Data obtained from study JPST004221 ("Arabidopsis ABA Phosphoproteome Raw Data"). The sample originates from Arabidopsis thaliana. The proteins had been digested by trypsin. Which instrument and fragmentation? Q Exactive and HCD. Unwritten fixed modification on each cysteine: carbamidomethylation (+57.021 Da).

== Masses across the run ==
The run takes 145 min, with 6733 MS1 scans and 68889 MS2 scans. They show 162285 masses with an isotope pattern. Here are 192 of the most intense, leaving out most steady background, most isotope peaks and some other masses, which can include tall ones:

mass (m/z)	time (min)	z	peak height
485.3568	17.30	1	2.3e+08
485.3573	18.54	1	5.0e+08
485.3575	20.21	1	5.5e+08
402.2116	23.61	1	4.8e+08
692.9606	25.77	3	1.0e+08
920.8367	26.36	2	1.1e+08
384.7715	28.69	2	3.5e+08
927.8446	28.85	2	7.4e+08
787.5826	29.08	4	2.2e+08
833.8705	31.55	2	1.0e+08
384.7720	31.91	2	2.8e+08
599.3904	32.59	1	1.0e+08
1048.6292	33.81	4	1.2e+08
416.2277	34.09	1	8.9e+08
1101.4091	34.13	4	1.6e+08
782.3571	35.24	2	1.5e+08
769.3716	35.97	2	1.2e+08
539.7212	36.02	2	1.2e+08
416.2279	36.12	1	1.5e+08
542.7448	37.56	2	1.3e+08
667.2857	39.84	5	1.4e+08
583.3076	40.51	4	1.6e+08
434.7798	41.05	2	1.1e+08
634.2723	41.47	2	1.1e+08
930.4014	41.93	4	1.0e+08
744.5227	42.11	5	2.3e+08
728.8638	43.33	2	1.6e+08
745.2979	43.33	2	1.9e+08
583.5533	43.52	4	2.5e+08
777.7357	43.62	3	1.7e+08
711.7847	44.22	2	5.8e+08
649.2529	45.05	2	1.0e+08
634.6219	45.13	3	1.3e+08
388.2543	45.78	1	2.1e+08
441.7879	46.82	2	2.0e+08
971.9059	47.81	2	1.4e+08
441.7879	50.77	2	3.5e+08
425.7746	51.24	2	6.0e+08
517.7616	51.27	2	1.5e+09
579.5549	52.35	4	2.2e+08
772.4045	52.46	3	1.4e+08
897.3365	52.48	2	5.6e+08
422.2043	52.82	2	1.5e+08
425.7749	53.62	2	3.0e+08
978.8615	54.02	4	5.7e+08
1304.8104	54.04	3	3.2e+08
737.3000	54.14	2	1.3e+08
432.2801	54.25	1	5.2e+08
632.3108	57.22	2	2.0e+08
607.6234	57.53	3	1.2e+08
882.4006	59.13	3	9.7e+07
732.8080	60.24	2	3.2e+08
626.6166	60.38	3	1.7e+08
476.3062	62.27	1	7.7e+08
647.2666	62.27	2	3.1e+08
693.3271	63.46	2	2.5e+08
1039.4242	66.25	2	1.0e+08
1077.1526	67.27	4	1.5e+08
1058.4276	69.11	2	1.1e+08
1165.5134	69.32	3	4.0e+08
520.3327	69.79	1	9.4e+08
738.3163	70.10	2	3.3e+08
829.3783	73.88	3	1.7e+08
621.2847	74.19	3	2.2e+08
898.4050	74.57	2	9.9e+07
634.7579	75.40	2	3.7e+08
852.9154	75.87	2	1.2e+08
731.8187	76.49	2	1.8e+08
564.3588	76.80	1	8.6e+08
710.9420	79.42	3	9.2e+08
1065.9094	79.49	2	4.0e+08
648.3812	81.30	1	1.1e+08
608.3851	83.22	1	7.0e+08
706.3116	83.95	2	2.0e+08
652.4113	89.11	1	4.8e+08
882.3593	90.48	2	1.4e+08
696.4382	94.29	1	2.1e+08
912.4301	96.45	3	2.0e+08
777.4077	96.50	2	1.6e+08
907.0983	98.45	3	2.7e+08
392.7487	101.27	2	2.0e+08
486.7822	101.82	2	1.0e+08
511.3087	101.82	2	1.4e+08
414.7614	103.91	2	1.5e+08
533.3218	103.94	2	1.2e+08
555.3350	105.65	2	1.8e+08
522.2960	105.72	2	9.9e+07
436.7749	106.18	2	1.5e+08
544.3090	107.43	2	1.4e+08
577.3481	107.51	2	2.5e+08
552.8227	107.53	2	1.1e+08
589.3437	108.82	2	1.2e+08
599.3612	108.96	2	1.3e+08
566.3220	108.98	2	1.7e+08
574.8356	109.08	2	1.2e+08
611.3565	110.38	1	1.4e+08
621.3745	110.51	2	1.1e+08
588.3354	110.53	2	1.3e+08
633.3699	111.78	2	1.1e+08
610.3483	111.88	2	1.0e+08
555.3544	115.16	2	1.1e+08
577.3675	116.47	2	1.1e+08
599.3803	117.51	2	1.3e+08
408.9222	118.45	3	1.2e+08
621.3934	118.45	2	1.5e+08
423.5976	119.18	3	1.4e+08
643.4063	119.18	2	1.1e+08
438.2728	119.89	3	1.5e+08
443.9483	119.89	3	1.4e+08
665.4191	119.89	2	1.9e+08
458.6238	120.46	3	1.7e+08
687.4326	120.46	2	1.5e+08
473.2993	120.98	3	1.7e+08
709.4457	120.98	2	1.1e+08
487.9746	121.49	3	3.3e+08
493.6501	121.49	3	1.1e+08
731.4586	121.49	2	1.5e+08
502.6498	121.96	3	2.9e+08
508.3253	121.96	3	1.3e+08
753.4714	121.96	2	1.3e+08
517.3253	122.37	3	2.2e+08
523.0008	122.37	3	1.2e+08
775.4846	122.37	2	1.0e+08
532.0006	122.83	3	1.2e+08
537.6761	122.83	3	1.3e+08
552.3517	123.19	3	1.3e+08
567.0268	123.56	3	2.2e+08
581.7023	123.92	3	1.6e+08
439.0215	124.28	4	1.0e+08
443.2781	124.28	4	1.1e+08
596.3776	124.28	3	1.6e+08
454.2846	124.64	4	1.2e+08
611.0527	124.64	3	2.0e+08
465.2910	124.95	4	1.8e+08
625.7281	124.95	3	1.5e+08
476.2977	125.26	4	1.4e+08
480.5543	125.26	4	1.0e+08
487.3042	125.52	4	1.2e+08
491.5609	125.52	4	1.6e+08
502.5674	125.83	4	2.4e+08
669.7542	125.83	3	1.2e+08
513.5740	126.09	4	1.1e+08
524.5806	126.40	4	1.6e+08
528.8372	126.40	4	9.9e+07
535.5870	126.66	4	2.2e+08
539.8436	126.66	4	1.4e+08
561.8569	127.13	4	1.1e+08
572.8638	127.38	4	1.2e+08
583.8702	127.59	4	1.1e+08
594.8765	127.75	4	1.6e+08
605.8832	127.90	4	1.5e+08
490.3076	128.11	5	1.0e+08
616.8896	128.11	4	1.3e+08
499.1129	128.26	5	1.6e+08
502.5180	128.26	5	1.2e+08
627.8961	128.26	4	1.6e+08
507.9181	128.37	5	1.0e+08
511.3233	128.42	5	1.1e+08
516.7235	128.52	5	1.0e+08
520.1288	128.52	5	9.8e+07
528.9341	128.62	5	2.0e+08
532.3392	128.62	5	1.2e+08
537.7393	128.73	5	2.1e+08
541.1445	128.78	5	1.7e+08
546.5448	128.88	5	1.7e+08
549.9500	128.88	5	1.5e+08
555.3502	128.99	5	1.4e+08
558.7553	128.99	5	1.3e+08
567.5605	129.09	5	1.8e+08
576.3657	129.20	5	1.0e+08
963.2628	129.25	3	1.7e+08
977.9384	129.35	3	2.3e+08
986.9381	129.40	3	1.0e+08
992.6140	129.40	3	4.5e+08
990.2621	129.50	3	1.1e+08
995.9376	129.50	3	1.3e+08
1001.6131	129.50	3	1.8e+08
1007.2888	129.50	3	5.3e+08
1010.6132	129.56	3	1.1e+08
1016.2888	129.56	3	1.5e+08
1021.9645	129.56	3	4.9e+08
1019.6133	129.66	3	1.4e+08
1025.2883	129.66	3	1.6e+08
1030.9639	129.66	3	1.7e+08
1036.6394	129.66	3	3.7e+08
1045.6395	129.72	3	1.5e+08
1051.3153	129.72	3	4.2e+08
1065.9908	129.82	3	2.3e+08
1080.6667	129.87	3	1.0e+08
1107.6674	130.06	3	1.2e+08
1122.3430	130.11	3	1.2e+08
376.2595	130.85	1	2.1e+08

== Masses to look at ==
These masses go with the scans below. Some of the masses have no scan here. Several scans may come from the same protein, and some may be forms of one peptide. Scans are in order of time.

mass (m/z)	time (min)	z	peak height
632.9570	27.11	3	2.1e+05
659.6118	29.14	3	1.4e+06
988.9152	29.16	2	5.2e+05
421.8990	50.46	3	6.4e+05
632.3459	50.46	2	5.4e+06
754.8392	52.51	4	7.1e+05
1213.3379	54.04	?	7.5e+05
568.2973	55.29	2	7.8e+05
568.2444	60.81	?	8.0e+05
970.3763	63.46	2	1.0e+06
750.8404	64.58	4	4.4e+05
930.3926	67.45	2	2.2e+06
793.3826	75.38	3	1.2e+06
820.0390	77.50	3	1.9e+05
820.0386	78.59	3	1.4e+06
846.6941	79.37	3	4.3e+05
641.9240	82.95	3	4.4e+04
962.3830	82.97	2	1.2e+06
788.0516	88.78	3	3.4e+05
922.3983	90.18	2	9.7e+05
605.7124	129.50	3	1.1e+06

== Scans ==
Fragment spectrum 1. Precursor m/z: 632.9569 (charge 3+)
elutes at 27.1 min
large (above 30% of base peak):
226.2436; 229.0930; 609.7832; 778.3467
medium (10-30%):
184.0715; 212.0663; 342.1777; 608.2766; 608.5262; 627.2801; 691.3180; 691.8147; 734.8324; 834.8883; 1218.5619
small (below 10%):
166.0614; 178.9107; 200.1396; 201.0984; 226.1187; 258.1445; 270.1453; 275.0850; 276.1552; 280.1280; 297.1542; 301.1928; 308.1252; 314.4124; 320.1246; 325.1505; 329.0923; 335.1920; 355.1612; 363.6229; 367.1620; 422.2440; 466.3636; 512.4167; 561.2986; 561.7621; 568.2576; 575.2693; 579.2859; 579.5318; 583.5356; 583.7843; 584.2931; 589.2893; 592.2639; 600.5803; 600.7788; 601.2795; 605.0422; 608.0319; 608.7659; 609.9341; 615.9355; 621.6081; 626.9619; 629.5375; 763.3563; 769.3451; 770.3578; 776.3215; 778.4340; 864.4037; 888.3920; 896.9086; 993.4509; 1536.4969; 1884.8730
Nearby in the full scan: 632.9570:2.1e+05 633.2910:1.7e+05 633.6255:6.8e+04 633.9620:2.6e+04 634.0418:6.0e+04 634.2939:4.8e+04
Sequence: NNISSYPQETSDREEK
Match confidence: high
From: Kinesin-like protein KIN-13A (KIN13A, Q940B8)
What each peak is: a2 (201.0984), b2-NH3 (212.0663), internal-PQ (226.1187), b2 (229.0930), y2-H2O (258.1445), y2 (276.1552), b3-NH3 (325.1505), b3 (342.1777), internal-PQE (355.1612), y4 (561.2986), y10-H2O²⁺ (600.7788), y10²⁺ (609.7832), precursor-NH3³⁺ (627.2801), y11²⁺ (691.3180), y11²⁺ M+1 (691.8147), y12²⁺ (734.8324), y6 (763.3563), y13-H2O²⁺ (769.3451), y13²⁺ (778.3467), y14²⁺ (834.8883), y7 (864.4037), y8 (993.4509), y10 (1218.5619)

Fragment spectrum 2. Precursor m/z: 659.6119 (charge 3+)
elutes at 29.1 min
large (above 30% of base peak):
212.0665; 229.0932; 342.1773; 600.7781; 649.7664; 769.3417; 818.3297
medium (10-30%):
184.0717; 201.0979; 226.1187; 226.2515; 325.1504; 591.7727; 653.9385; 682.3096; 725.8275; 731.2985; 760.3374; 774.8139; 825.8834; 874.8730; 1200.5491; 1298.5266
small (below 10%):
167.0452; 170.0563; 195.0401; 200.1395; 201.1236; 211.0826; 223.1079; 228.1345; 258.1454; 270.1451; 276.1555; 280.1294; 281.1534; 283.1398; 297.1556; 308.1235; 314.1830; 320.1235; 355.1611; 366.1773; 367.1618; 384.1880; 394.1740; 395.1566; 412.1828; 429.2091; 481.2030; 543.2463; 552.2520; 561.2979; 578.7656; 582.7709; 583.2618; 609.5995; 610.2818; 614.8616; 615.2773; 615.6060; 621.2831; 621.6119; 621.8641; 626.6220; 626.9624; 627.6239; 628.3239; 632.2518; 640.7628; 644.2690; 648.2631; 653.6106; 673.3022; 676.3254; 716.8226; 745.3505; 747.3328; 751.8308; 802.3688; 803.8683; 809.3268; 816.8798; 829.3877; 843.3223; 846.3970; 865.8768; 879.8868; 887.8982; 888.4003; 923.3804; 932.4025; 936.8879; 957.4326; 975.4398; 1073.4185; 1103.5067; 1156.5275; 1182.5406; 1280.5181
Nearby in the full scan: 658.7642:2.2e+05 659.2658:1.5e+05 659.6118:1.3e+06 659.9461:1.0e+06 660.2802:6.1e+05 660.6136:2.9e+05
Relative to scan 1, the neutral mass is about 79.96 Da heavier. Shared peaks include that scan's b2, b3, y2 and y4. Shifted by that mass, divided by the ion's charge: scan 1's y6 to 843.3223, y8 to 1073.4185, y10 to 1298.5266, y10²⁺ to 649.7664, y11²⁺ to 731.2985.
Sequence: NNISSYPQETS[Phospho]DREEK
Match confidence: fairly high
From: Kinesin-like protein KIN-13A (KIN13A, Q940B8)
What each peak is: internal-NI-CO (200.1395), a2 (201.0979), internal-IS (201.1236), b2-H2O (211.0826), b2-NH3 (212.0665), internal-PQ (226.1187), internal-NI (228.1345), b2 (229.0932), y2-H2O (258.1454), y2 (276.1555), y4²⁺ (281.1534), a3 (314.1830), b3-NH3 (325.1504), b3 (342.1773), internal-PQE (355.1611), b4-NH3 (412.1828), b4 (429.2091), y9-H3PO4²⁺ (552.2520), y4 (561.2979), y10-H3PO4²⁺ (600.7781), y10-H2O²⁺ (640.7628), y10²⁺ (649.7664), precursor-H2O³⁺ (653.6106), precursor-NH3³⁺ (653.9385), y5 (676.3254), y11-H3PO4²⁺ (682.3096), y12-H3PO4²⁺ (725.8275), y11²⁺ (731.2985), y6-H3PO4 (745.3505), y13-H3PO4²⁺ (769.3417), y12²⁺ (774.8139), y13-H2O²⁺ (809.3268), y13²⁺ (818.3297), y14-H3PO4²⁺ (825.8834), y6 (843.3223), y7-H3PO4 (846.3970), y14²⁺ (874.8730), y15-NH3²⁺ (923.3804), y8-H3PO4 (975.4398), y8 (1073.4185), y9-H3PO4 (1103.5067), y10-H3PO4 (1200.5491), y10-H2O (1280.5181), y10 (1298.5266)

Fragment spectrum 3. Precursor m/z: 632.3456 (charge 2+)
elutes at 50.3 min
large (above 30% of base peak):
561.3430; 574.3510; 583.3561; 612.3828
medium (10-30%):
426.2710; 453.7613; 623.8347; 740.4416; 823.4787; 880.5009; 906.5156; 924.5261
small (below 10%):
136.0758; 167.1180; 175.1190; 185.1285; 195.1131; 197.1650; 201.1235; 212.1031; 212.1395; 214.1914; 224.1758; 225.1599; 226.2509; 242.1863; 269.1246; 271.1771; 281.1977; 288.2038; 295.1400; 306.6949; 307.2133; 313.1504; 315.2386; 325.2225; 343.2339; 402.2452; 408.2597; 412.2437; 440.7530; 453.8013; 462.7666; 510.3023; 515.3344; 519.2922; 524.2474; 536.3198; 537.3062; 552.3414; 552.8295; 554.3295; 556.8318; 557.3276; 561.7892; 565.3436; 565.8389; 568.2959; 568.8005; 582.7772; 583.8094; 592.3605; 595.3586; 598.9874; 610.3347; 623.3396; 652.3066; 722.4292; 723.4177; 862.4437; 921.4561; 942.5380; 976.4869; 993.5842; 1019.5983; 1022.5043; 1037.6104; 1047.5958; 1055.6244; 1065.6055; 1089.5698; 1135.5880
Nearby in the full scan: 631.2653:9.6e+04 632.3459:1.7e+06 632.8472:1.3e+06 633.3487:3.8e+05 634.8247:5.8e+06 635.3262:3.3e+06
Sequence: KITT[Phospho]QPINIR
Match confidence: high
From: Dormancy-associated protein 1 (DRM1, B9DGG8)
What each peak is: y1 (175.1190), a2 (214.1914), b2-H2O (224.1758), b2-NH3 (225.1599), b2 (242.1863), y2-NH3 (271.1771), y2 (288.2038), y5²⁺ (306.6949), a3 (315.2386), b3-H2O (325.2225), b3 (343.2339), y3 (402.2452), y7-H3PO4²⁺ (412.2437), b4-H3PO4 (426.2710), y8-H3PO4²⁺ (462.7666), y4 (515.3344), b4 (524.2474), b5-H3PO4 (554.3295), y9²⁺ (568.2959), y9²⁺ M+1 (568.8005), precursor-H3PO4²⁺ (583.3561), y5-NH3 (595.3586), y5 (612.3828), precursor-H2O²⁺ (623.3396), precursor-NH3²⁺ (623.8347), b5 (652.3066), y6-NH3 (723.4177), y6 (740.4416), y7-H3PO4 (823.4787), b7 (862.4437), y7 (921.4561), y8-H3PO4 (924.5261), b8 (976.4869), y8 (1022.5043), y9-H3PO4 (1037.6104), b9 (1089.5698), y9 (1135.5880)

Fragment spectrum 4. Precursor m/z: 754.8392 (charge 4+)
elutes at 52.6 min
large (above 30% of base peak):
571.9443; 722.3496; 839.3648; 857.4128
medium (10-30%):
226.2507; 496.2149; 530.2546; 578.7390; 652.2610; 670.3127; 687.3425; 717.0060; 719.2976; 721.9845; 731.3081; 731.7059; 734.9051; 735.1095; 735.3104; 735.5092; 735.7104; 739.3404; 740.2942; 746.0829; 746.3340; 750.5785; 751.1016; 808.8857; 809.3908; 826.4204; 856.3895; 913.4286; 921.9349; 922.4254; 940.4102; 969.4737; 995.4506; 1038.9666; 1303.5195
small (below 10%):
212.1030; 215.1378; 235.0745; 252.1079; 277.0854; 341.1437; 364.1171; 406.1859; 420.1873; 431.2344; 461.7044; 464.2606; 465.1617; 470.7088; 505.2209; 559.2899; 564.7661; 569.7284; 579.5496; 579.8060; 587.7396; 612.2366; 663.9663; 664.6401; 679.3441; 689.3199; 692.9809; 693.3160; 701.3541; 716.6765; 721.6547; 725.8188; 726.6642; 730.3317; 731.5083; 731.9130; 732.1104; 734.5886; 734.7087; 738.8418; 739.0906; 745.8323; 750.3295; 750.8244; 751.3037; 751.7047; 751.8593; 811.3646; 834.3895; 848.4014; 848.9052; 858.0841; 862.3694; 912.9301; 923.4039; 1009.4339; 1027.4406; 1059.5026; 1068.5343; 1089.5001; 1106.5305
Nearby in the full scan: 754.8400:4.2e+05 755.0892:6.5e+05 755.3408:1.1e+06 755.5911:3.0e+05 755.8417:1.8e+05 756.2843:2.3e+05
Sequence: DGSSHQGAVTSM[Oxidation]EPNEGTFVLHNENNTK
Match confidence: fairly high
From: Signal recognition particle receptor subunit beta (MSF3.15, A0A1P8AY88)
What each peak is: internal-PN (212.1030), internal-SM[Oxidation] (235.0745), internal-HN (252.1079), internal-M[Oxidation]E (277.0854), internal-EPN (341.1437), internal-SM[Oxidation]E (364.1171), b9²⁺ (420.1873), b10-H2O²⁺ (461.7044), internal-VLHN (464.2606), internal-TSM[Oxidation]E (465.1617), b10²⁺ (470.7088), b11-H2O²⁺ (505.2209), y15³⁺ (571.9443), b12-H2O²⁺ (578.7390), b12²⁺ (587.7396), b6 (612.2366), b13²⁺ (652.2610), y17³⁺ (663.9663), y12²⁺ (687.3425), y18³⁺ (692.9809), y18³⁺ M+1 (693.3160), y19³⁺ (726.6642), precursor-CH4SO⁴⁺ (738.8418), precursor-CH4SO⁴⁺ M+1 (739.0906), precursor-CH4SO⁴⁺ M+2 (739.3404), b8 (740.2942), precursor-H2O⁴⁺ (750.3295), precursor-NH3⁴⁺ (750.5785), precursor-NH3⁴⁺ M+1 (750.8244), y13²⁺ (751.8593), y14²⁺ (808.8857), y14²⁺ M+1 (809.3908), a9 (811.3646), b9 (839.3648), y15-H2O²⁺ (848.4014), y15-NH3²⁺ (848.9052), y7 (856.3895), y15²⁺ (857.4128), y16-H2O²⁺ (912.9301), y16-H2O²⁺ M+1 (913.4286), y16²⁺ (921.9349), b10 (940.4102), y8 (969.4737), y17²⁺ (995.4506), b11-H2O (1009.4339), b11 (1027.4406), y18²⁺ (1038.9666), y9 (1068.5343), y19²⁺ (1089.5001), b13 (1303.5195)

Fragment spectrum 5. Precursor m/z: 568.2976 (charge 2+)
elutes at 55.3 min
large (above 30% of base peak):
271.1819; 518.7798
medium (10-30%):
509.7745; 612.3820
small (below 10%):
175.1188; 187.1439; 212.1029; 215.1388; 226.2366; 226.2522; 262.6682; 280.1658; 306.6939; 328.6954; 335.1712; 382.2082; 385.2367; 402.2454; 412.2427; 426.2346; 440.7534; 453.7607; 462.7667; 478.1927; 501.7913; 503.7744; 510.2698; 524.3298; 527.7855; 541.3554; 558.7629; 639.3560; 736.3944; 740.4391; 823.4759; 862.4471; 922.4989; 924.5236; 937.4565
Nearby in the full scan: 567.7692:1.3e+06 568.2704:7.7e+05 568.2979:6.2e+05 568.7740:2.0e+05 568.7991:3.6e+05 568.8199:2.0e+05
Compared with scan 3, the neutral mass is about 128.10 Da lighter. Shared peaks include that scan's y1, y3, y5, y5²⁺ and y6. Shifted by that mass: that scan's b3 to 215.1388 (b2 here).
Sequence: ITT[Phospho]QPINIR
Match confidence: high
From: Dormancy-associated protein 1 (DRM1, B9DGG8)
What each peak is: y1 (175.1188), a2 (187.1439), b2 (215.1388), y5²⁺ (306.6939), y3 (402.2454), y7-H3PO4²⁺ (412.2427), b4-H3PO4 (426.2346), y8-H3PO4²⁺ (462.7667), y5 (612.3820), y6 (740.4391), y7-H3PO4 (823.4759), y8-H3PO4 (924.5236)

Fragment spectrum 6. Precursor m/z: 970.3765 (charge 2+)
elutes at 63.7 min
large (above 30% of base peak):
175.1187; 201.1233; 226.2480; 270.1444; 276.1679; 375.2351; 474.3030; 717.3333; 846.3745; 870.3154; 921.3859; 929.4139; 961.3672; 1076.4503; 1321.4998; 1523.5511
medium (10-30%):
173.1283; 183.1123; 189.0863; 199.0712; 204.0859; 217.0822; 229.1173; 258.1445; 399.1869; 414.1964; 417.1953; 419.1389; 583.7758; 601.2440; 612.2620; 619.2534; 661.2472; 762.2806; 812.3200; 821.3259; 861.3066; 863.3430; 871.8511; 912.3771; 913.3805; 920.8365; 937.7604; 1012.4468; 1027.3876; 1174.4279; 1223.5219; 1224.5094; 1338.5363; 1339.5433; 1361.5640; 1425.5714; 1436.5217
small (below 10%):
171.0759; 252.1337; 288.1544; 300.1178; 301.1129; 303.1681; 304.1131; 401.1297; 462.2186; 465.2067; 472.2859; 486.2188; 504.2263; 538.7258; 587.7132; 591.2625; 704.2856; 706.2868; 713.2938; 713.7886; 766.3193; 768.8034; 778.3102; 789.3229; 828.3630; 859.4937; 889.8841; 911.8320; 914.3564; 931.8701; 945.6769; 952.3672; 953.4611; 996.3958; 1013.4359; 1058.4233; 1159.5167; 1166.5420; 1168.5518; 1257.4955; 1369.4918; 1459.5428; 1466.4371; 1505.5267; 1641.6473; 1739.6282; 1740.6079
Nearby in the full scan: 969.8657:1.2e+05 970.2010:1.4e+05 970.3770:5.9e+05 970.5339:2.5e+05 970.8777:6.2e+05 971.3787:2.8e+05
Sequence: VTSESDFM[Oxidation]T[Phospho]EY[Phospho]VVTR
Match confidence: high
From: Mitogen-activated protein kinase 6 (MPK6, Q39026)
What each peak is: internal-TS-H2O (171.0759), a2 (173.1283), y1 (175.1187), b2-H2O (183.1123), internal-TS (189.0863), internal-SE-H2O (199.0712), b2 (201.1233), internal-SE (217.0822), b3-H2O (270.1444), y2 (276.1679), b3 (288.1544), internal-SES (304.1131), y3 (375.2351), b4-H2O (399.1869), b4 (417.1953), internal-SESD (419.1389), y7-H3PO4²⁺ (465.2067), y4 (474.3030), b5-H2O (486.2188), b5 (504.2263), y8-H3PO4²⁺ (538.7258), y8²⁺ (587.7132), a6 (591.2625), b6-H2O (601.2440), y9-H3PO4²⁺ (612.2620), b6 (619.2534), y9²⁺ (661.2472), y11-H3PO4²⁺ (713.2938), y5 (717.3333), y11²⁺ (762.2806), b7 (766.3193), y13-H3PO4²⁺ (821.3259), y6-H2O (828.3630), y6 (846.3745), y13-H2O²⁺ (861.3066), y13²⁺ (870.3154), y14-H3PO4²⁺ (871.8511), y14-H2O²⁺ (911.8320), y14²⁺ (920.8365), precursor-H3PO4²⁺ (921.3859), y7-H3PO4 (929.4139), precursor-H2O²⁺ (961.3672), b9-H3PO4 (996.3958), y7 (1027.3876), y8-H3PO4 (1076.4503), y8 (1174.4279), y9-H3PO4 (1223.5219), y9-CH4SO (1257.4955), y9 (1321.4998), y10-H3PO4 (1338.5363), y10-H3PO4 M+1 (1339.5433), y11-H3PO4 (1425.5714), y10 (1436.5217), y11-CH4SO (1459.5428), b11 (1466.4371), y11-H2O (1505.5267), y11 (1523.5511), y13-H3PO4 (1641.6473), y13 (1739.6282)

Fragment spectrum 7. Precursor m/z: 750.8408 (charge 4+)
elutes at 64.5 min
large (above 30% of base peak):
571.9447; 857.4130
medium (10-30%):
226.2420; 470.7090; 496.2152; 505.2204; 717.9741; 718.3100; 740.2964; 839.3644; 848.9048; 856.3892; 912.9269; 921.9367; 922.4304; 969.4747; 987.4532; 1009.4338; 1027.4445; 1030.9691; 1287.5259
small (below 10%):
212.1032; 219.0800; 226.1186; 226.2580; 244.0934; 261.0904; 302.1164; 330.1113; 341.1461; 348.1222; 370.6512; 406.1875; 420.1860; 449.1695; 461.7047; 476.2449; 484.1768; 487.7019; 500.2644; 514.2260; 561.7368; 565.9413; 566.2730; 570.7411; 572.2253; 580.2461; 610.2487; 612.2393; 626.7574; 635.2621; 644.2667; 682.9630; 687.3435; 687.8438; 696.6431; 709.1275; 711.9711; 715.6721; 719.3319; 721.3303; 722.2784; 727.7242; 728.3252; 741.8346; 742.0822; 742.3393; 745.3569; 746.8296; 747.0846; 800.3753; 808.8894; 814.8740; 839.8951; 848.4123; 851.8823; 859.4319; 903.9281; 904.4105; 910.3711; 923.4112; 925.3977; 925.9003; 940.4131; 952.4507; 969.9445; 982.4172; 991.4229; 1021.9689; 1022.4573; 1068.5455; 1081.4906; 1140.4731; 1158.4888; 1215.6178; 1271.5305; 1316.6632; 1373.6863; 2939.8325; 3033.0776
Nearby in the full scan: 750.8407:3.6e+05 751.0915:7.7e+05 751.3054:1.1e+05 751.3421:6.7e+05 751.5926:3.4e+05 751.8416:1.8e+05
Compared with scan 4, this peptide measures about 15.99 Da lighter. Shared peaks include that scan's y7, y8, y9, y12²⁺, y14²⁺, y15²⁺, y15³⁺ and y16²⁺. Shifted by that mass, divided by the ion's charge: scan 4's b13 to 1287.5259, b13²⁺ to 644.2667, y17²⁺ to 987.4532, y18²⁺ to 1030.9691, y19²⁺ to 1081.4906.
Sequence: DGSSHQGAVTSMEPNEGTFVLHNENNTK
Match confidence: high
From: Signal recognition particle receptor subunit beta (MSF3.15, A0A1P8AY88)
What each peak is: internal-PN (212.1032), internal-SM (219.0800), internal-NE (244.0934), internal-ME (261.0904), internal-SME-H2O (330.1113), internal-EPN (341.1461), internal-SME (348.1222), b8²⁺ (370.6512), b9²⁺ (420.1860), internal-TSME (449.1695), b10-H2O²⁺ (461.7047), b10²⁺ (470.7090), y4 (476.2449), b5 (484.1768), b11-H2O²⁺ (505.2204), b11²⁺ (514.2260), b12-H2O²⁺ (570.7411), y15³⁺ (571.9447), b6 (612.2393), b13-H2O²⁺ (635.2621), b13²⁺ (644.2667), y12²⁺ (687.3435), y12²⁺ M+1 (687.8438), y6 (719.3319), y19³⁺ (721.3303), b8-H2O (722.2784), b8 (740.2964), y14-NH3²⁺ (800.3753), y14²⁺ (808.8894), b9 (839.3644), y15-H2O²⁺ (848.4123), y15-NH3²⁺ (848.9048), y7 (856.3892), y15²⁺ (857.4130), y16-H2O²⁺ (912.9269), y16²⁺ (921.9367), y16²⁺ M+1 (922.4304), b10 (940.4131), y8-NH3 (952.4507), y8 (969.4747), y17²⁺ (987.4532), b11-H2O (1009.4338), y18-H2O²⁺ (1021.9689), y18-NH3²⁺ (1022.4573), b11 (1027.4445), y18²⁺ (1030.9691), y9 (1068.5455), y19²⁺ (1081.4906), b12-H2O (1140.4731), b12 (1158.4888), y10 (1215.6178), b13 (1287.5259), y11 (1316.6632), y12 (1373.6863)

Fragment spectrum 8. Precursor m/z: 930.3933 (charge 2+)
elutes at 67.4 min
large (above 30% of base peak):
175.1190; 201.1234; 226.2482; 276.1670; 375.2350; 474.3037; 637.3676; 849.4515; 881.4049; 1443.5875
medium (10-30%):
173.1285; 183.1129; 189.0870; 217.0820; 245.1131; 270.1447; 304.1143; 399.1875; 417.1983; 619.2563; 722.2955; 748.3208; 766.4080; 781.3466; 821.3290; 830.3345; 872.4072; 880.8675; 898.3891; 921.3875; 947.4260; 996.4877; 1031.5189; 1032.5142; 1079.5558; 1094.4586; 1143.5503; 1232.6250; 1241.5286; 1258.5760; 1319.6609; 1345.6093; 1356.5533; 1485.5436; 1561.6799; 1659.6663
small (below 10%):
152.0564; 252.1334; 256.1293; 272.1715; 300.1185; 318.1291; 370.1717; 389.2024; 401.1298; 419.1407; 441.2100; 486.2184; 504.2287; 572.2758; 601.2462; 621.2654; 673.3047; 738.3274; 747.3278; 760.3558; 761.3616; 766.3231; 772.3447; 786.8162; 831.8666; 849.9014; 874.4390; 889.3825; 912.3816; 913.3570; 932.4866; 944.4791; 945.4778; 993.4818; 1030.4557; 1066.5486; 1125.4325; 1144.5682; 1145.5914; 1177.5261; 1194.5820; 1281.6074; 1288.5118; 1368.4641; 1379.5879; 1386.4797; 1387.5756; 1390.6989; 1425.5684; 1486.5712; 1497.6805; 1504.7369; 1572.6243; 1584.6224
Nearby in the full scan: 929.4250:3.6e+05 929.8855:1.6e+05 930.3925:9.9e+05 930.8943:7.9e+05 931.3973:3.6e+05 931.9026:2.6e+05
Compared with scan 6, the neutral mass is about 79.97 Da lighter. Recurring here: scan 6's b4, b5, b6, b7, y1, y2, y3 and y4. Shifted by that mass: that scan's b11 to 1386.4797, y5 to 637.3676, y6 to 766.4080, y7 to 947.4260, y8 to 1094.4586.
Sequence: VTSESDFM[Oxidation]T[Phospho]EYVVTR
Match confidence: high
From: Mitogen-activated protein kinase 6 (MPK6, Q39026)
What each peak is: a2 (173.1285), y1 (175.1190), b2-H2O (183.1129), internal-TS (189.0870), b2 (201.1234), internal-SE (217.0820), b3-H2O (270.1447), y2 (276.1670), internal-TSE-H2O (300.1185), internal-SES (304.1143), internal-TSE (318.1291), y3 (375.2350), a4 (389.2024), b4-H2O (399.1875), b4 (417.1983), internal-SESD (419.1407), y4 (474.3037), b5-H2O (486.2184), b5 (504.2287), y9-H3PO4²⁺ (572.2758), b6-H2O (601.2462), b6 (619.2563), y9²⁺ (621.2654), y5 (637.3676), y11-H3PO4²⁺ (673.3047), y11²⁺ (722.2955), a7 (738.3274), b7-H2O (748.3208), b7 (766.3231), y6 (766.4080), y13-H3PO4²⁺ (781.3466), y12²⁺ (786.8162), y13-H2O²⁺ (821.3290), y13²⁺ (830.3345), y14-H3PO4²⁺ (831.8666), y7-H3PO4 (849.4515), precursor-H3PO4²⁺ (881.4049), precursor-CH4SO²⁺ (898.3891), b8 (913.3570), precursor-H2O²⁺ (921.3875), y7 (947.4260), y8-H3PO4 (996.4877), y8-CH4SO (1030.4557), y8 (1094.4586), b10-H3PO4 (1125.4325), y9-H3PO4 (1143.5503), y9-CH4SO (1177.5261), y9 (1241.5286), y10-H3PO4 (1258.5760), b11-H3PO4 (1288.5118), y11-H3PO4 (1345.6093), y10 (1356.5533), b11-H2O (1368.4641), y11-CH4SO (1379.5879), b11 (1386.4797), b12-H3PO4 (1387.5756), y11-H2O (1425.5684), y11 (1443.5875), b12 (1485.5436), y13-H3PO4 (1561.6799), y12 (1572.6243), b13 (1584.6224), y13 (1659.6663)

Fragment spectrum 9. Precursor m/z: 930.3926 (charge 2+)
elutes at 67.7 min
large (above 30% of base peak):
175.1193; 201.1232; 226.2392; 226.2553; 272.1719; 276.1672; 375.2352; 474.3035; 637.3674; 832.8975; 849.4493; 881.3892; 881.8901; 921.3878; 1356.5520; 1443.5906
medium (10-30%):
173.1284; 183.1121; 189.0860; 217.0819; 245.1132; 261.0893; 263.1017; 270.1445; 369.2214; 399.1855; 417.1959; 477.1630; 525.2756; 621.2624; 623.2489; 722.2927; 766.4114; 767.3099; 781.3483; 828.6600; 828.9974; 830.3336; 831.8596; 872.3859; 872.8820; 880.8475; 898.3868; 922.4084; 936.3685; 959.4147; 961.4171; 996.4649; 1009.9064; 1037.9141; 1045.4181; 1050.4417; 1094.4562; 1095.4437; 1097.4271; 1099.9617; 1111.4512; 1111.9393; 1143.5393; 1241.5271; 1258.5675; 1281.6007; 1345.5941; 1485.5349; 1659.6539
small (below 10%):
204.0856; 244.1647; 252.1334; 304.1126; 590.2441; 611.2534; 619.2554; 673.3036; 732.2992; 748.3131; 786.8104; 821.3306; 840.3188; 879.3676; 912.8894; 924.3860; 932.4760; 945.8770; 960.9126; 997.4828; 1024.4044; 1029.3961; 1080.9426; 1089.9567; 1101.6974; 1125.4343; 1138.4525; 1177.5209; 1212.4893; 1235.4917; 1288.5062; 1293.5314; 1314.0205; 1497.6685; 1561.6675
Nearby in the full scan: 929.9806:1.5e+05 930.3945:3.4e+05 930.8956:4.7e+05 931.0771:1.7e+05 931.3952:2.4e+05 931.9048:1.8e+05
Same precursor as scan 8 and at about the same time. Recurring here: scan 8's y9, y9²⁺, y10, y11, y11²⁺, y12²⁺, y13 and y13²⁺.
Sequence: VTSESDFM[Oxidation]T[Phospho]EYVVTR
Match confidence: high
From: Mitogen-activated protein kinase 6 (MPK6, Q39026)
What each peak is: a2 (173.1284), y1 (175.1193), b2-H2O (183.1121), internal-TS (189.0860), b2 (201.1232), internal-SE (217.0819), internal-DF (263.1017), b3-H2O (270.1445), y2 (276.1672), internal-SES (304.1126), y3 (375.2352), b4-H2O (399.1855), b4 (417.1959), y4 (474.3035), b6 (619.2554), y9²⁺ (621.2624), y5 (637.3674), y11-H3PO4²⁺ (673.3036), y11²⁺ (722.2927), b7-H2O (748.3131), y6 (766.4114), y13-H3PO4²⁺ (781.3483), y12²⁺ (786.8104), y13-H2O²⁺ (821.3306), y13²⁺ (830.3336), y14-H3PO4²⁺ (831.8596), y7-H3PO4 (849.4493), y14²⁺ (880.8475), precursor-H3PO4²⁺ (881.3892), precursor-CH4SO²⁺ (898.3868), precursor-H2O²⁺ (921.3878), y8-H3PO4 (996.4649), y8 (1094.4562), b10-H3PO4 (1125.4343), y9-H3PO4 (1143.5393), y9-CH4SO (1177.5209), y9 (1241.5271), y10-H3PO4 (1258.5675), b11-H3PO4 (1288.5062), y11-H3PO4 (1345.5941), y10 (1356.5520), y11 (1443.5906), b12 (1485.5349), y13-H3PO4 (1561.6675), y13 (1659.6539)

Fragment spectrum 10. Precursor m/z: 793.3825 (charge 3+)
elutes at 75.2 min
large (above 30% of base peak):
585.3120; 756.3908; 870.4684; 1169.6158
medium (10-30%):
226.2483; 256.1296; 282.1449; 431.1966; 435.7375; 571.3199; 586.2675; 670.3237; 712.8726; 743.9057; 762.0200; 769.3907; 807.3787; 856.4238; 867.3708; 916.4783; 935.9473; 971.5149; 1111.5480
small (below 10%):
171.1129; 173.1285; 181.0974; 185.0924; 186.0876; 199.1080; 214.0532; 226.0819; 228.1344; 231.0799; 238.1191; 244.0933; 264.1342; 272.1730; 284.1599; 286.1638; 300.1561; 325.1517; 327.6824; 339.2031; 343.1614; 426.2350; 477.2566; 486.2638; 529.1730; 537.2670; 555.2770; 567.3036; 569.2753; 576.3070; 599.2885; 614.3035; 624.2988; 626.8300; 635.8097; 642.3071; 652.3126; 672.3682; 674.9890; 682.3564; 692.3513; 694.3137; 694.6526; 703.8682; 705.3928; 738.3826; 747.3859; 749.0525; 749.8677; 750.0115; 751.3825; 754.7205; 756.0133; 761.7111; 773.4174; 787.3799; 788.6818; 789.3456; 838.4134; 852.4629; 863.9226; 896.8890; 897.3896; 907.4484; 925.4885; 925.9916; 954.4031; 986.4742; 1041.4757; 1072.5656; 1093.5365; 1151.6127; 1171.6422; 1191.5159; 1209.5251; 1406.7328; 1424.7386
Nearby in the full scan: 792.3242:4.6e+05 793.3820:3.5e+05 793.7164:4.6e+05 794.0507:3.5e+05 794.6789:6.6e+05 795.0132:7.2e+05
Sequence: S[Phospho]LTM[Oxidation]PAAVSPGTPTTPTTPTTPR
Match confidence: medium
Other candidates: SLT[Phospho]M[Oxidation]PAAVSPGTPTTPTTPTTPR - very low
Positional isomers that this scan does not fully resolve.
From: Dormancy-associated protein 1 (DRM1, B9DGG8)
What each peak is, assuming the first: internal-AV (171.1129), internal-TP-H2O (181.0974), internal-SP (185.0924), internal-TP (199.1080), internal-PGT-H2O (238.1191), internal-PGT (256.1296), y2 (272.1730), internal-TPT-H2O (282.1449), b3-H3PO4 (284.1599), y5²⁺ (286.1638), internal-TPT (300.1561), y6-H2O²⁺ (327.6824), internal-PAAV (339.2031), internal-SPGT (343.1614), internal-PAAVS (426.2350), b4-H3PO4 (431.1966), y8²⁺ (435.7375), y9-H2O²⁺ (477.2566), y9²⁺ (486.2638), b4 (529.1730), internal-PGTPTT (555.2770), y5 (571.3199), y11-H2O²⁺ (576.3070), y11²⁺ (585.3120), b6-H3PO4 (599.2885), y12-H2O²⁺ (626.8300), b7-H3PO4 (670.3237), y6 (672.3682), y14-H2O²⁺ (703.8682), y14²⁺ (712.8726), y15-H2O²⁺ (747.3859), y15²⁺ (756.3908), b8-H3PO4 (769.3907), y7 (773.4174), precursor-H2O³⁺ (787.3799), y8-H2O (852.4629), b9-H3PO4 (856.4238), b8 (867.3708), y8 (870.4684), y19-H2O²⁺ (916.4783), y19²⁺ (925.4885), y19²⁺ M+1 (925.9916), b9 (954.4031), y9 (971.5149), y10 (1072.5656), b12-H3PO4 (1111.5480), y11-H2O (1151.6127), y11 (1169.6158), b12-H2O (1191.5159), b12 (1209.5251), y14-H2O (1406.7328), y14 (1424.7386)

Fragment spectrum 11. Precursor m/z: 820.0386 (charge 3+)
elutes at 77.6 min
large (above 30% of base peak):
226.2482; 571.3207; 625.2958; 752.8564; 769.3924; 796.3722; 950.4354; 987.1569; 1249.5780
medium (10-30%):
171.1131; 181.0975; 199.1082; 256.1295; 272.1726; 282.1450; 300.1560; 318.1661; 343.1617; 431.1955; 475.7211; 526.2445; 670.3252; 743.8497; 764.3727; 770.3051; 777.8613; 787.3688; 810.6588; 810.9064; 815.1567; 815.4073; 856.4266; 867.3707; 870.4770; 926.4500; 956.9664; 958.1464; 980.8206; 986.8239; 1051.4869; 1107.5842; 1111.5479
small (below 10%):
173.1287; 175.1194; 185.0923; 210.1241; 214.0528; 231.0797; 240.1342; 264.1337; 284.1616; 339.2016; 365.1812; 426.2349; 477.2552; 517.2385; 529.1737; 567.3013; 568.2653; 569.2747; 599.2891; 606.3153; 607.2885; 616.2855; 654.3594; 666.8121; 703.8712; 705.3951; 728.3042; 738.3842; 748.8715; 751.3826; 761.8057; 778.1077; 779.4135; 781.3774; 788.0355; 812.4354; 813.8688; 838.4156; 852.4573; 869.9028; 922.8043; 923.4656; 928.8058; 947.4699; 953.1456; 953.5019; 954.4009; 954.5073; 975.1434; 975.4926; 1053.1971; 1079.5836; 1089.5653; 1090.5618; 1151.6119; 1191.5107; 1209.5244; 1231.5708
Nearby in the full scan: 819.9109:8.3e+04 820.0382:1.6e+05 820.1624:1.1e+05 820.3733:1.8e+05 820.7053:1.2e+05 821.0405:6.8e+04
Sequence: S[Phospho]LTM[Oxidation]PAAVSPGTPTTPTT[Phospho]PTTPR
Match confidence: medium
Other candidates: SLT[Phospho]M[Oxidation]PAAVSPGTPTTPTT[Phospho]PTTPR - very low
Positional isomers that this scan does not fully resolve.
From: Dormancy-associated protein 1 (DRM1, B9DGG8)
What each peak is, assuming the first: internal-AV (171.1131), y1 (175.1194), internal-TP-H2O (181.0975), internal-SP (185.0923), internal-TP (199.1082), internal-PAA (240.1342), internal-PGT (256.1295), y2 (272.1726), internal-TPT-H2O (282.1450), b3-H3PO4 (284.1616), internal-TPT (300.1560), internal-PAAV (339.2016), internal-SPGT (343.1617), internal-PAAVS (426.2349), b4-H3PO4 (431.1955), y8²⁺ (475.7211), y9-H3PO4²⁺ (477.2552), y9-H2O²⁺ (517.2385), y9²⁺ (526.2445), b4 (529.1737), y5 (571.3207), b6-H3PO4 (599.2891), y11-H2O²⁺ (616.2855), y11²⁺ (625.2958), y6-H3PO4 (654.3594), y12-H2O²⁺ (666.8121), b7-H3PO4 (670.3252), y14-H3PO4²⁺ (703.8712), y14-H2O²⁺ (743.8497), y14²⁺ (752.8564), y22³⁺ (764.3727), b8-H3PO4 (769.3924), y15²⁺ (796.3722), y8-H3PO4 (852.4573), b9-H3PO4 (856.4266), b8 (867.3707), y8 (950.4354), y9-H3PO4 (953.5019), b9 (954.4009), y19-NH3²⁺ (956.9664), y9 (1051.4869), b12-H3PO4 (1111.5479), y11-H3PO4 (1151.6119), b12-H2O (1191.5107), b12 (1209.5244), y11-H2O (1231.5708), y11 (1249.5780)

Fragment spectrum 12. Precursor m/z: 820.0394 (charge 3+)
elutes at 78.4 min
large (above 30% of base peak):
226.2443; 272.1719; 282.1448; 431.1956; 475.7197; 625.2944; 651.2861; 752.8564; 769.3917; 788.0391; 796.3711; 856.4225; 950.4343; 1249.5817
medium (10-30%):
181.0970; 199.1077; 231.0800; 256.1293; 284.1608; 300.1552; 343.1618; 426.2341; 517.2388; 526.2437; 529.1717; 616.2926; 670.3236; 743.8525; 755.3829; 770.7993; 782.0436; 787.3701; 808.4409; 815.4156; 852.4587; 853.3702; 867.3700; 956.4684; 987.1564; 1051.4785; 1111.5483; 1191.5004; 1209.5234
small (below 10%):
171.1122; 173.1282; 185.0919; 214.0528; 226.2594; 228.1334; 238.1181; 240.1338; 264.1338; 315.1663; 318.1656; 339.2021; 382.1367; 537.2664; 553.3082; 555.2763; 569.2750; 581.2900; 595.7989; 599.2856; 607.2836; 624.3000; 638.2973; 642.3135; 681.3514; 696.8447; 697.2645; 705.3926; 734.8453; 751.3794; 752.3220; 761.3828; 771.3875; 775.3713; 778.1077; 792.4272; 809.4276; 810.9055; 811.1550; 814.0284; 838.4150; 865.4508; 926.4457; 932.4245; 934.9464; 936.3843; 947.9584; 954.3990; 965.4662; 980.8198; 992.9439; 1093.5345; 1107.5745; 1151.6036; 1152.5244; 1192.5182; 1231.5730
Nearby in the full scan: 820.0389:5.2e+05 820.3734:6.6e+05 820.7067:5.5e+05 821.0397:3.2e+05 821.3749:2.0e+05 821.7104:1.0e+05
Sequence: S[Phospho]LTM[Oxidation]PAAVSPGTPTTPTTPTT[Phospho]PR
Match confidence: medium
Other candidates: S[Phospho]LTM[Oxidation]PAAVSPGTPTTPTTPT[Phospho]TPR - very low; SLT[Phospho]M[Oxidation]PAAVSPGTPTTPTTPTT[Phospho]PR - very low
Positional isomers that this scan does not fully resolve.
From: Dormancy-associated protein 1 (DRM1, B9DGG8)
What each peak is, assuming the first: internal-AV (171.1122), internal-TP-H2O (181.0970), internal-SP (185.0919), internal-TP (199.1077), internal-PGT-H2O (238.1181), internal-PAA (240.1338), internal-PGT (256.1293), y2 (272.1719), internal-TPT-H2O (282.1448), b3-H3PO4 (284.1608), internal-TPT (300.1552), internal-PAAV (339.2021), internal-SPGT (343.1618), b3 (382.1367), internal-PAAVS (426.2341), b4-H3PO4 (431.1956), y8²⁺ (475.7197), y9-H2O²⁺ (517.2388), y9²⁺ (526.2437), b4 (529.1717), y5-H3PO4 (553.3082), internal-PGTPTT (555.2763), b6-H3PO4 (599.2856), y11-H2O²⁺ (616.2926), y11²⁺ (625.2944), y5 (651.2861), b7-H3PO4 (670.3236), b6 (697.2645), y14-H2O²⁺ (743.8525), y14²⁺ (752.8564), b8-H3PO4 (769.3917), precursor-H3PO4³⁺ (787.3701), y15²⁺ (796.3711), precursor-H2O³⁺ (814.0284), y8-H3PO4 (852.4587), b9-H3PO4 (856.4225), b8 (867.3700), y8-H2O (932.4245), b9-H2O (936.3843), y8 (950.4343), b9 (954.3990), y19-H2O²⁺ (956.4684), y19²⁺ (965.4662), y9 (1051.4785), b12-H3PO4 (1111.5483), y11-H3PO4 (1151.6036), y10 (1152.5244), b12-H2O (1191.5004), b12 (1209.5234), y11-H2O (1231.5730), y11 (1249.5817)

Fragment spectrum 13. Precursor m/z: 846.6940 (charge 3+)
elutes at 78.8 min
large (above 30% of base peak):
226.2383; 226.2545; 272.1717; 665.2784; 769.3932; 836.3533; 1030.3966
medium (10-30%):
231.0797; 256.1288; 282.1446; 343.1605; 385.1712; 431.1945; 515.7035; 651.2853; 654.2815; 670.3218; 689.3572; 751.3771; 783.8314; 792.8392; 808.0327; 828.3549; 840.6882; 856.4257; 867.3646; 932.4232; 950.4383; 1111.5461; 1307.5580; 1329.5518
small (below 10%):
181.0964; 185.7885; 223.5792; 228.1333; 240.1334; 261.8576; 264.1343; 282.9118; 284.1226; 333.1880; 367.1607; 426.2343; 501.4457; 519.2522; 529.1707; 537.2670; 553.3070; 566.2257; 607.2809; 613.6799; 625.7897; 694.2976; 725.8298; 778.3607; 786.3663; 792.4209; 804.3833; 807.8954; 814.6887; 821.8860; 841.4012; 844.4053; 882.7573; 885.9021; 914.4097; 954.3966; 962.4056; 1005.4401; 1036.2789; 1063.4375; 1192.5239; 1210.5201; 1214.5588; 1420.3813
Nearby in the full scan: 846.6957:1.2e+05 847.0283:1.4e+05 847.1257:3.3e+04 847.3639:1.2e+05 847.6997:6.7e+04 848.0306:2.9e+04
Sequence: S[Phospho]LTM[Oxidation]PAAVSPGTPTTPTT[Phospho]PTT[Phospho]PR
Match confidence: low
Other candidates: S[Phospho]LTM[Oxidation]PAAVSPGTPTTPT[Phospho]TPTT[Phospho]PR - very low; SLT[Phospho]M[Oxidation]PAAVSPGTPTTPTT[Phospho]PTT[Phospho]PR - very low; S[Phospho]LTM[Oxidation]PAAVSPGTPTTPTT[Phospho]PT[Phospho]TPR - very low
Positional isomers that this scan does not fully resolve.
From: Dormancy-associated protein 1 (DRM1, B9DGG8)
What each peak is, assuming the first: internal-PAA (240.1334), internal-PGT (256.1288), y2 (272.1717), internal-SPGT (343.1605), internal-PAAVS (426.2343), b4-H3PO4 (431.1945), y8²⁺ (515.7035), b4 (529.1707), y5-H3PO4 (553.3070), y9²⁺ (566.2257), y5 (651.2853), y11²⁺ (665.2784), b7-H3PO4 (670.3218), b8-H3PO4 (769.3932), y14-H2O²⁺ (783.8314), y14²⁺ (792.8392), y15²⁺ (836.3533), precursor-H2O³⁺ (840.6882), b9-H3PO4 (856.4257), b8 (867.3646), y8-H3PO4 (932.4232), b9 (954.3966), y19²⁺ (1005.4401), y8 (1030.3966), b12-H3PO4 (1111.5461), y11 (1329.5518)

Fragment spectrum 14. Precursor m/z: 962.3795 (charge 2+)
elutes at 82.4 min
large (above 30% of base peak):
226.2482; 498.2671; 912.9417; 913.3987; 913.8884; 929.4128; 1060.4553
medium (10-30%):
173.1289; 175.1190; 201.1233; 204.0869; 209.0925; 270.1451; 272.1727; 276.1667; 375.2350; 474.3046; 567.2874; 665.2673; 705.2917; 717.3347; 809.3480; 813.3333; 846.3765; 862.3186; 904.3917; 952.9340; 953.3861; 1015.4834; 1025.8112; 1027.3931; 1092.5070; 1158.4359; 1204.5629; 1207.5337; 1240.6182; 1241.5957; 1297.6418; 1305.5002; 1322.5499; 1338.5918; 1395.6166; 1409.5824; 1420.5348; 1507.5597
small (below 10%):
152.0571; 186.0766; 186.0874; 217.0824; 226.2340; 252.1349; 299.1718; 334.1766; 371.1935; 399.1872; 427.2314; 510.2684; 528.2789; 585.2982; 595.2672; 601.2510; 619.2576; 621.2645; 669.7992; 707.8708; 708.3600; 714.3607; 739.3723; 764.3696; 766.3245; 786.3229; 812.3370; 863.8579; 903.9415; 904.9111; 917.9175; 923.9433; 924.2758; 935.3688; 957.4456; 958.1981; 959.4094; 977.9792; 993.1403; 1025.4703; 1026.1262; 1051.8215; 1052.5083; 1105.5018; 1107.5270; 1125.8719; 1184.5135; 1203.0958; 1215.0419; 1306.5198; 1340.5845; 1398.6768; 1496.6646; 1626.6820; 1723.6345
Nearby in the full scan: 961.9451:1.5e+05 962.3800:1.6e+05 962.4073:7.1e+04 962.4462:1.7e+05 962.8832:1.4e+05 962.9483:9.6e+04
Compared with scan 6, the neutral mass is about 15.99 Da lighter. Shared peaks include that scan's b7, y1, y2, y3, y4, y5, y6 and y7. Moved by the same mass: that scan's y8 to 1158.4359, y9 to 1305.5002, y10 to 1420.5348, y11 to 1507.5597, y13 to 1723.6345.
Sequence: VTSESDFMT[Phospho]EY[Phospho]VVTR
Match confidence: high
From: Mitogen-activated protein kinase 6 (MPK6, Q39026)
What each peak is: a2 (173.1289), y1 (175.1190), b2 (201.1233), b3-H2O (270.1451), y2 (276.1667), y3 (375.2350), b4-H2O (399.1872), y4 (474.3046), b6-H2O (601.2510), b6 (619.2576), y11-H3PO4²⁺ (705.2917), y5 (717.3347), b7 (766.3245), y13-H3PO4²⁺ (813.3333), y6 (846.3765), y13²⁺ (862.3186), y14-H3PO4²⁺ (863.8579), precursor-H3PO4²⁺ (913.3987), y7-H3PO4 (929.4128), y7 (1027.3931), y8-H3PO4 (1060.4553), y8 (1158.4359), y9-H3PO4 (1207.5337), y9 (1305.5002), y10-H3PO4 (1322.5499), y11-H3PO4 (1409.5824), y10 (1420.5348), y11 (1507.5597), y13 (1723.6345)

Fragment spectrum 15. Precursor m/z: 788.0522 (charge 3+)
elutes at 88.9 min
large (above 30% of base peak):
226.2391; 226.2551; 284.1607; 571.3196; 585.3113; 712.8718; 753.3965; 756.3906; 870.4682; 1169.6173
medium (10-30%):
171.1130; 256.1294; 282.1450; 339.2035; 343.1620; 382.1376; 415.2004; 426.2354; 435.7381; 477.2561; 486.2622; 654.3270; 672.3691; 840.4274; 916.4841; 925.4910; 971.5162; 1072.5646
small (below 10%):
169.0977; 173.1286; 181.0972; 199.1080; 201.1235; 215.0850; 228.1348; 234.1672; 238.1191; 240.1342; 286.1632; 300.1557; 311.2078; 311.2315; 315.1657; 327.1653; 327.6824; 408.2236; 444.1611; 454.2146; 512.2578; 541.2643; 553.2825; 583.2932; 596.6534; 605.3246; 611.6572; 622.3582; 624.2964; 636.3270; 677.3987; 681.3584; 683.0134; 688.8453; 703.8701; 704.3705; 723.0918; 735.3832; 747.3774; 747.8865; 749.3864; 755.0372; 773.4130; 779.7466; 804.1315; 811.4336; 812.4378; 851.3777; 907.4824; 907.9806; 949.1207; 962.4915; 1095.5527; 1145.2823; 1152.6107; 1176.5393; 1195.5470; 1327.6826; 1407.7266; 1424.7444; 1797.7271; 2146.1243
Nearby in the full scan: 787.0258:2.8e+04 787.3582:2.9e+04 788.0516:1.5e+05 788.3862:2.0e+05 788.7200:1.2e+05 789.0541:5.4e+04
Sequence: SLT[Phospho]MPAAVSPGTPTTPTTPTTPR
Match confidence: medium
Other candidates: S[Phospho]LTMPAAVSPGTPTTPTTPTTPR - very low
Positional isomers that this scan does not fully resolve.
From: Dormancy-associated protein 1 (DRM1, B9DGG8)
What each peak is, assuming the first: internal-PA (169.0977), internal-AV (171.1130), a2 (173.1286), internal-TP-H2O (181.0972), internal-TP (199.1080), b2 (201.1235), internal-PGT-H2O (238.1191), internal-PAA (240.1342), internal-PGT (256.1294), internal-TPT-H2O (282.1450), b3-H3PO4 (284.1607), y5²⁺ (286.1632), internal-TPT (300.1557), y6-H2O²⁺ (327.6824), internal-PAAV (339.2035), internal-SPGT (343.1620), b3 (382.1376), b4-H3PO4 (415.2004), internal-PAAVS (426.2354), y8²⁺ (435.7381), y9-H2O²⁺ (477.2561), y9²⁺ (486.2622), b5-H3PO4 (512.2578), y5 (571.3196), b6-H3PO4 (583.2932), y11²⁺ (585.3113), b7-H3PO4 (654.3270), y6 (672.3691), y14-H2O²⁺ (703.8701), y14-H2O²⁺ M+1 (704.3705), y14²⁺ (712.8718), y15-H2O²⁺ (747.3774), b8-H3PO4 (753.3965), y15²⁺ (756.3906), y7 (773.4130), b9-H3PO4 (840.4274), b8 (851.3777), y8 (870.4682), y19-H2O²⁺ (916.4841), y19²⁺ (925.4910), y9 (971.5162), y10 (1072.5646), b12-H3PO4 (1095.5527), y11 (1169.6173), y13 (1327.6826), y14 (1424.7444)

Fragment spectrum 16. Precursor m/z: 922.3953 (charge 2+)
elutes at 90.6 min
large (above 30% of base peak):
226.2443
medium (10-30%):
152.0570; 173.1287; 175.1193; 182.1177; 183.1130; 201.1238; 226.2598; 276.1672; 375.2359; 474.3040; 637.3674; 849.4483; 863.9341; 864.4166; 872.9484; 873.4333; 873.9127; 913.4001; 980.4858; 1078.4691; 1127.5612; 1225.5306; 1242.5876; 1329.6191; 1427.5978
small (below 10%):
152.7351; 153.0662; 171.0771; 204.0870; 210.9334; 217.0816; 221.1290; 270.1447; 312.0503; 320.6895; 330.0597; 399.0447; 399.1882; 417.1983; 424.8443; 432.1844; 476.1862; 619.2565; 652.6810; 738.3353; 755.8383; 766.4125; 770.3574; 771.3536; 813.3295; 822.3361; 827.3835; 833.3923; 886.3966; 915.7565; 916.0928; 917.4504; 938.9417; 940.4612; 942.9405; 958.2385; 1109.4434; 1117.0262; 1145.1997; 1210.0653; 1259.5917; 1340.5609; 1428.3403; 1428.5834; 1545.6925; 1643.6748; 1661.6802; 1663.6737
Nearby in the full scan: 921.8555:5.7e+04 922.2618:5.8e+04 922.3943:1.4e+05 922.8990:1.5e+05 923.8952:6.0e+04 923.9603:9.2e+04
Compared with scan 14, the neutral mass is about 79.97 Da lighter. The peaks in common include scan 14's b2, b6, y1, y2, y3 and y4. Shifted by that mass: scan 14's y5 to 637.3674, y6 to 766.4125, y8 to 1078.4691, y9 to 1225.5306, y10 to 1340.5609.
Sequence: VTSESDFMT[Phospho]EYVVTR
Match confidence: high
From: Mitogen-activated protein kinase 6 (MPK6, Q39026)
What each peak is: a2 (173.1287), y1 (175.1193), b2-H2O (183.1130), b2 (201.1238), internal-SE (217.0816), b3-H2O (270.1447), y2 (276.1672), y3 (375.2359), b4-H2O (399.1882), b4 (417.1983), y4 (474.3040), b6 (619.2565), y5 (637.3674), y6 (766.4125), y13-H2O²⁺ (813.3295), y13²⁺ (822.3361), y7-H3PO4 (849.4483), y8-H3PO4 (980.4858), y8 (1078.4691), b10-H3PO4 (1109.4434), y9-H3PO4 (1127.5612), y9 (1225.5306), y10-H3PO4 (1242.5876), y11-H3PO4 (1329.6191), y10 (1340.5609), y11 (1427.5978), y13-H3PO4 (1545.6925), y13 (1643.6748)

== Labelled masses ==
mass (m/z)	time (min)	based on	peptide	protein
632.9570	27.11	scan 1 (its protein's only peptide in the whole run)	NNISSYPQETSDREEK	KIN13A (rests on one peptide)
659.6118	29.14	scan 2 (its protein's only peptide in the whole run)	NNISSYPQETS[Phospho]DREEK	KIN13A (rests on one peptide)
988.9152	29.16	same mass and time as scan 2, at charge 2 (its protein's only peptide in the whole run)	NNISSYPQETS[Phospho]DREEK	KIN13A (rests on one peptide)
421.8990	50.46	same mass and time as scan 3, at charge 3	KITT[Phospho]QPINIR	DRM1
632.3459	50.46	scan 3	KITT[Phospho]QPINIR	DRM1
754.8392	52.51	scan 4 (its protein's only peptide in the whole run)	DGSSHQGAVTSM[Oxidation]EPNEGTFVLHNENNTK	MSF3.15 (rests on one peptide)
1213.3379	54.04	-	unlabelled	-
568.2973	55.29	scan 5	ITT[Phospho]QPINIR	DRM1
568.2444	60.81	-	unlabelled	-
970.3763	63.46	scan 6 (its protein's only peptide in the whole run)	VTSESDFM[Oxidation]T[Phospho]EY[Phospho]VVTR	MPK6 (rests on one peptide)
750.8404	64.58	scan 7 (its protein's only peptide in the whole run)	DGSSHQGAVTSMEPNEGTFVLHNENNTK	MSF3.15 (rests on one peptide)
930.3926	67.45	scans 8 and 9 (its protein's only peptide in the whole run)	VTSESDFM[Oxidation]T[Phospho]EYVVTR	MPK6 (rests on one peptide)
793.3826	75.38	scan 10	S[Phospho]LTM[Oxidation]PAAVSPGTPTTPTTPTTPR (site uncertain)	DRM1
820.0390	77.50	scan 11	S[Phospho]LTM[Oxidation]PAAVSPGTPTTPTT[Phospho]PTTPR (site uncertain)	DRM1
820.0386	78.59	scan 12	S[Phospho]LTM[Oxidation]PAAVSPGTPTTPTTPTT[Phospho]PR (site uncertain)	DRM1
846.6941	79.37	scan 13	S[Phospho]LTM[Oxidation]PAAVSPGTPTTPTT[Phospho]PTT[Phospho]PR (site uncertain)	DRM1
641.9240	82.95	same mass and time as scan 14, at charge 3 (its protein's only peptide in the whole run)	VTSESDFMT[Phospho]EY[Phospho]VVTR	MPK6 (rests on one peptide)
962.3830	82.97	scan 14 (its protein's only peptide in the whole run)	VTSESDFMT[Phospho]EY[Phospho]VVTR	MPK6 (rests on one peptide)
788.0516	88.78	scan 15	SLT[Phospho]MPAAVSPGTPTTPTTPTTPR (site uncertain)	DRM1
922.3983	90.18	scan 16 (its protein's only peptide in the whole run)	VTSESDFMT[Phospho]EYVVTR	MPK6 (rests on one peptide)
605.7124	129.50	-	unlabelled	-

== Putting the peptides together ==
- Scans 3, 5, 10, 11, 12, 13 and 15: 3 peptides of Dormancy-associated protein 1 (DRM1, B9DGG8). These scans cover residues 26-35 and 50-72 of its 132 residues.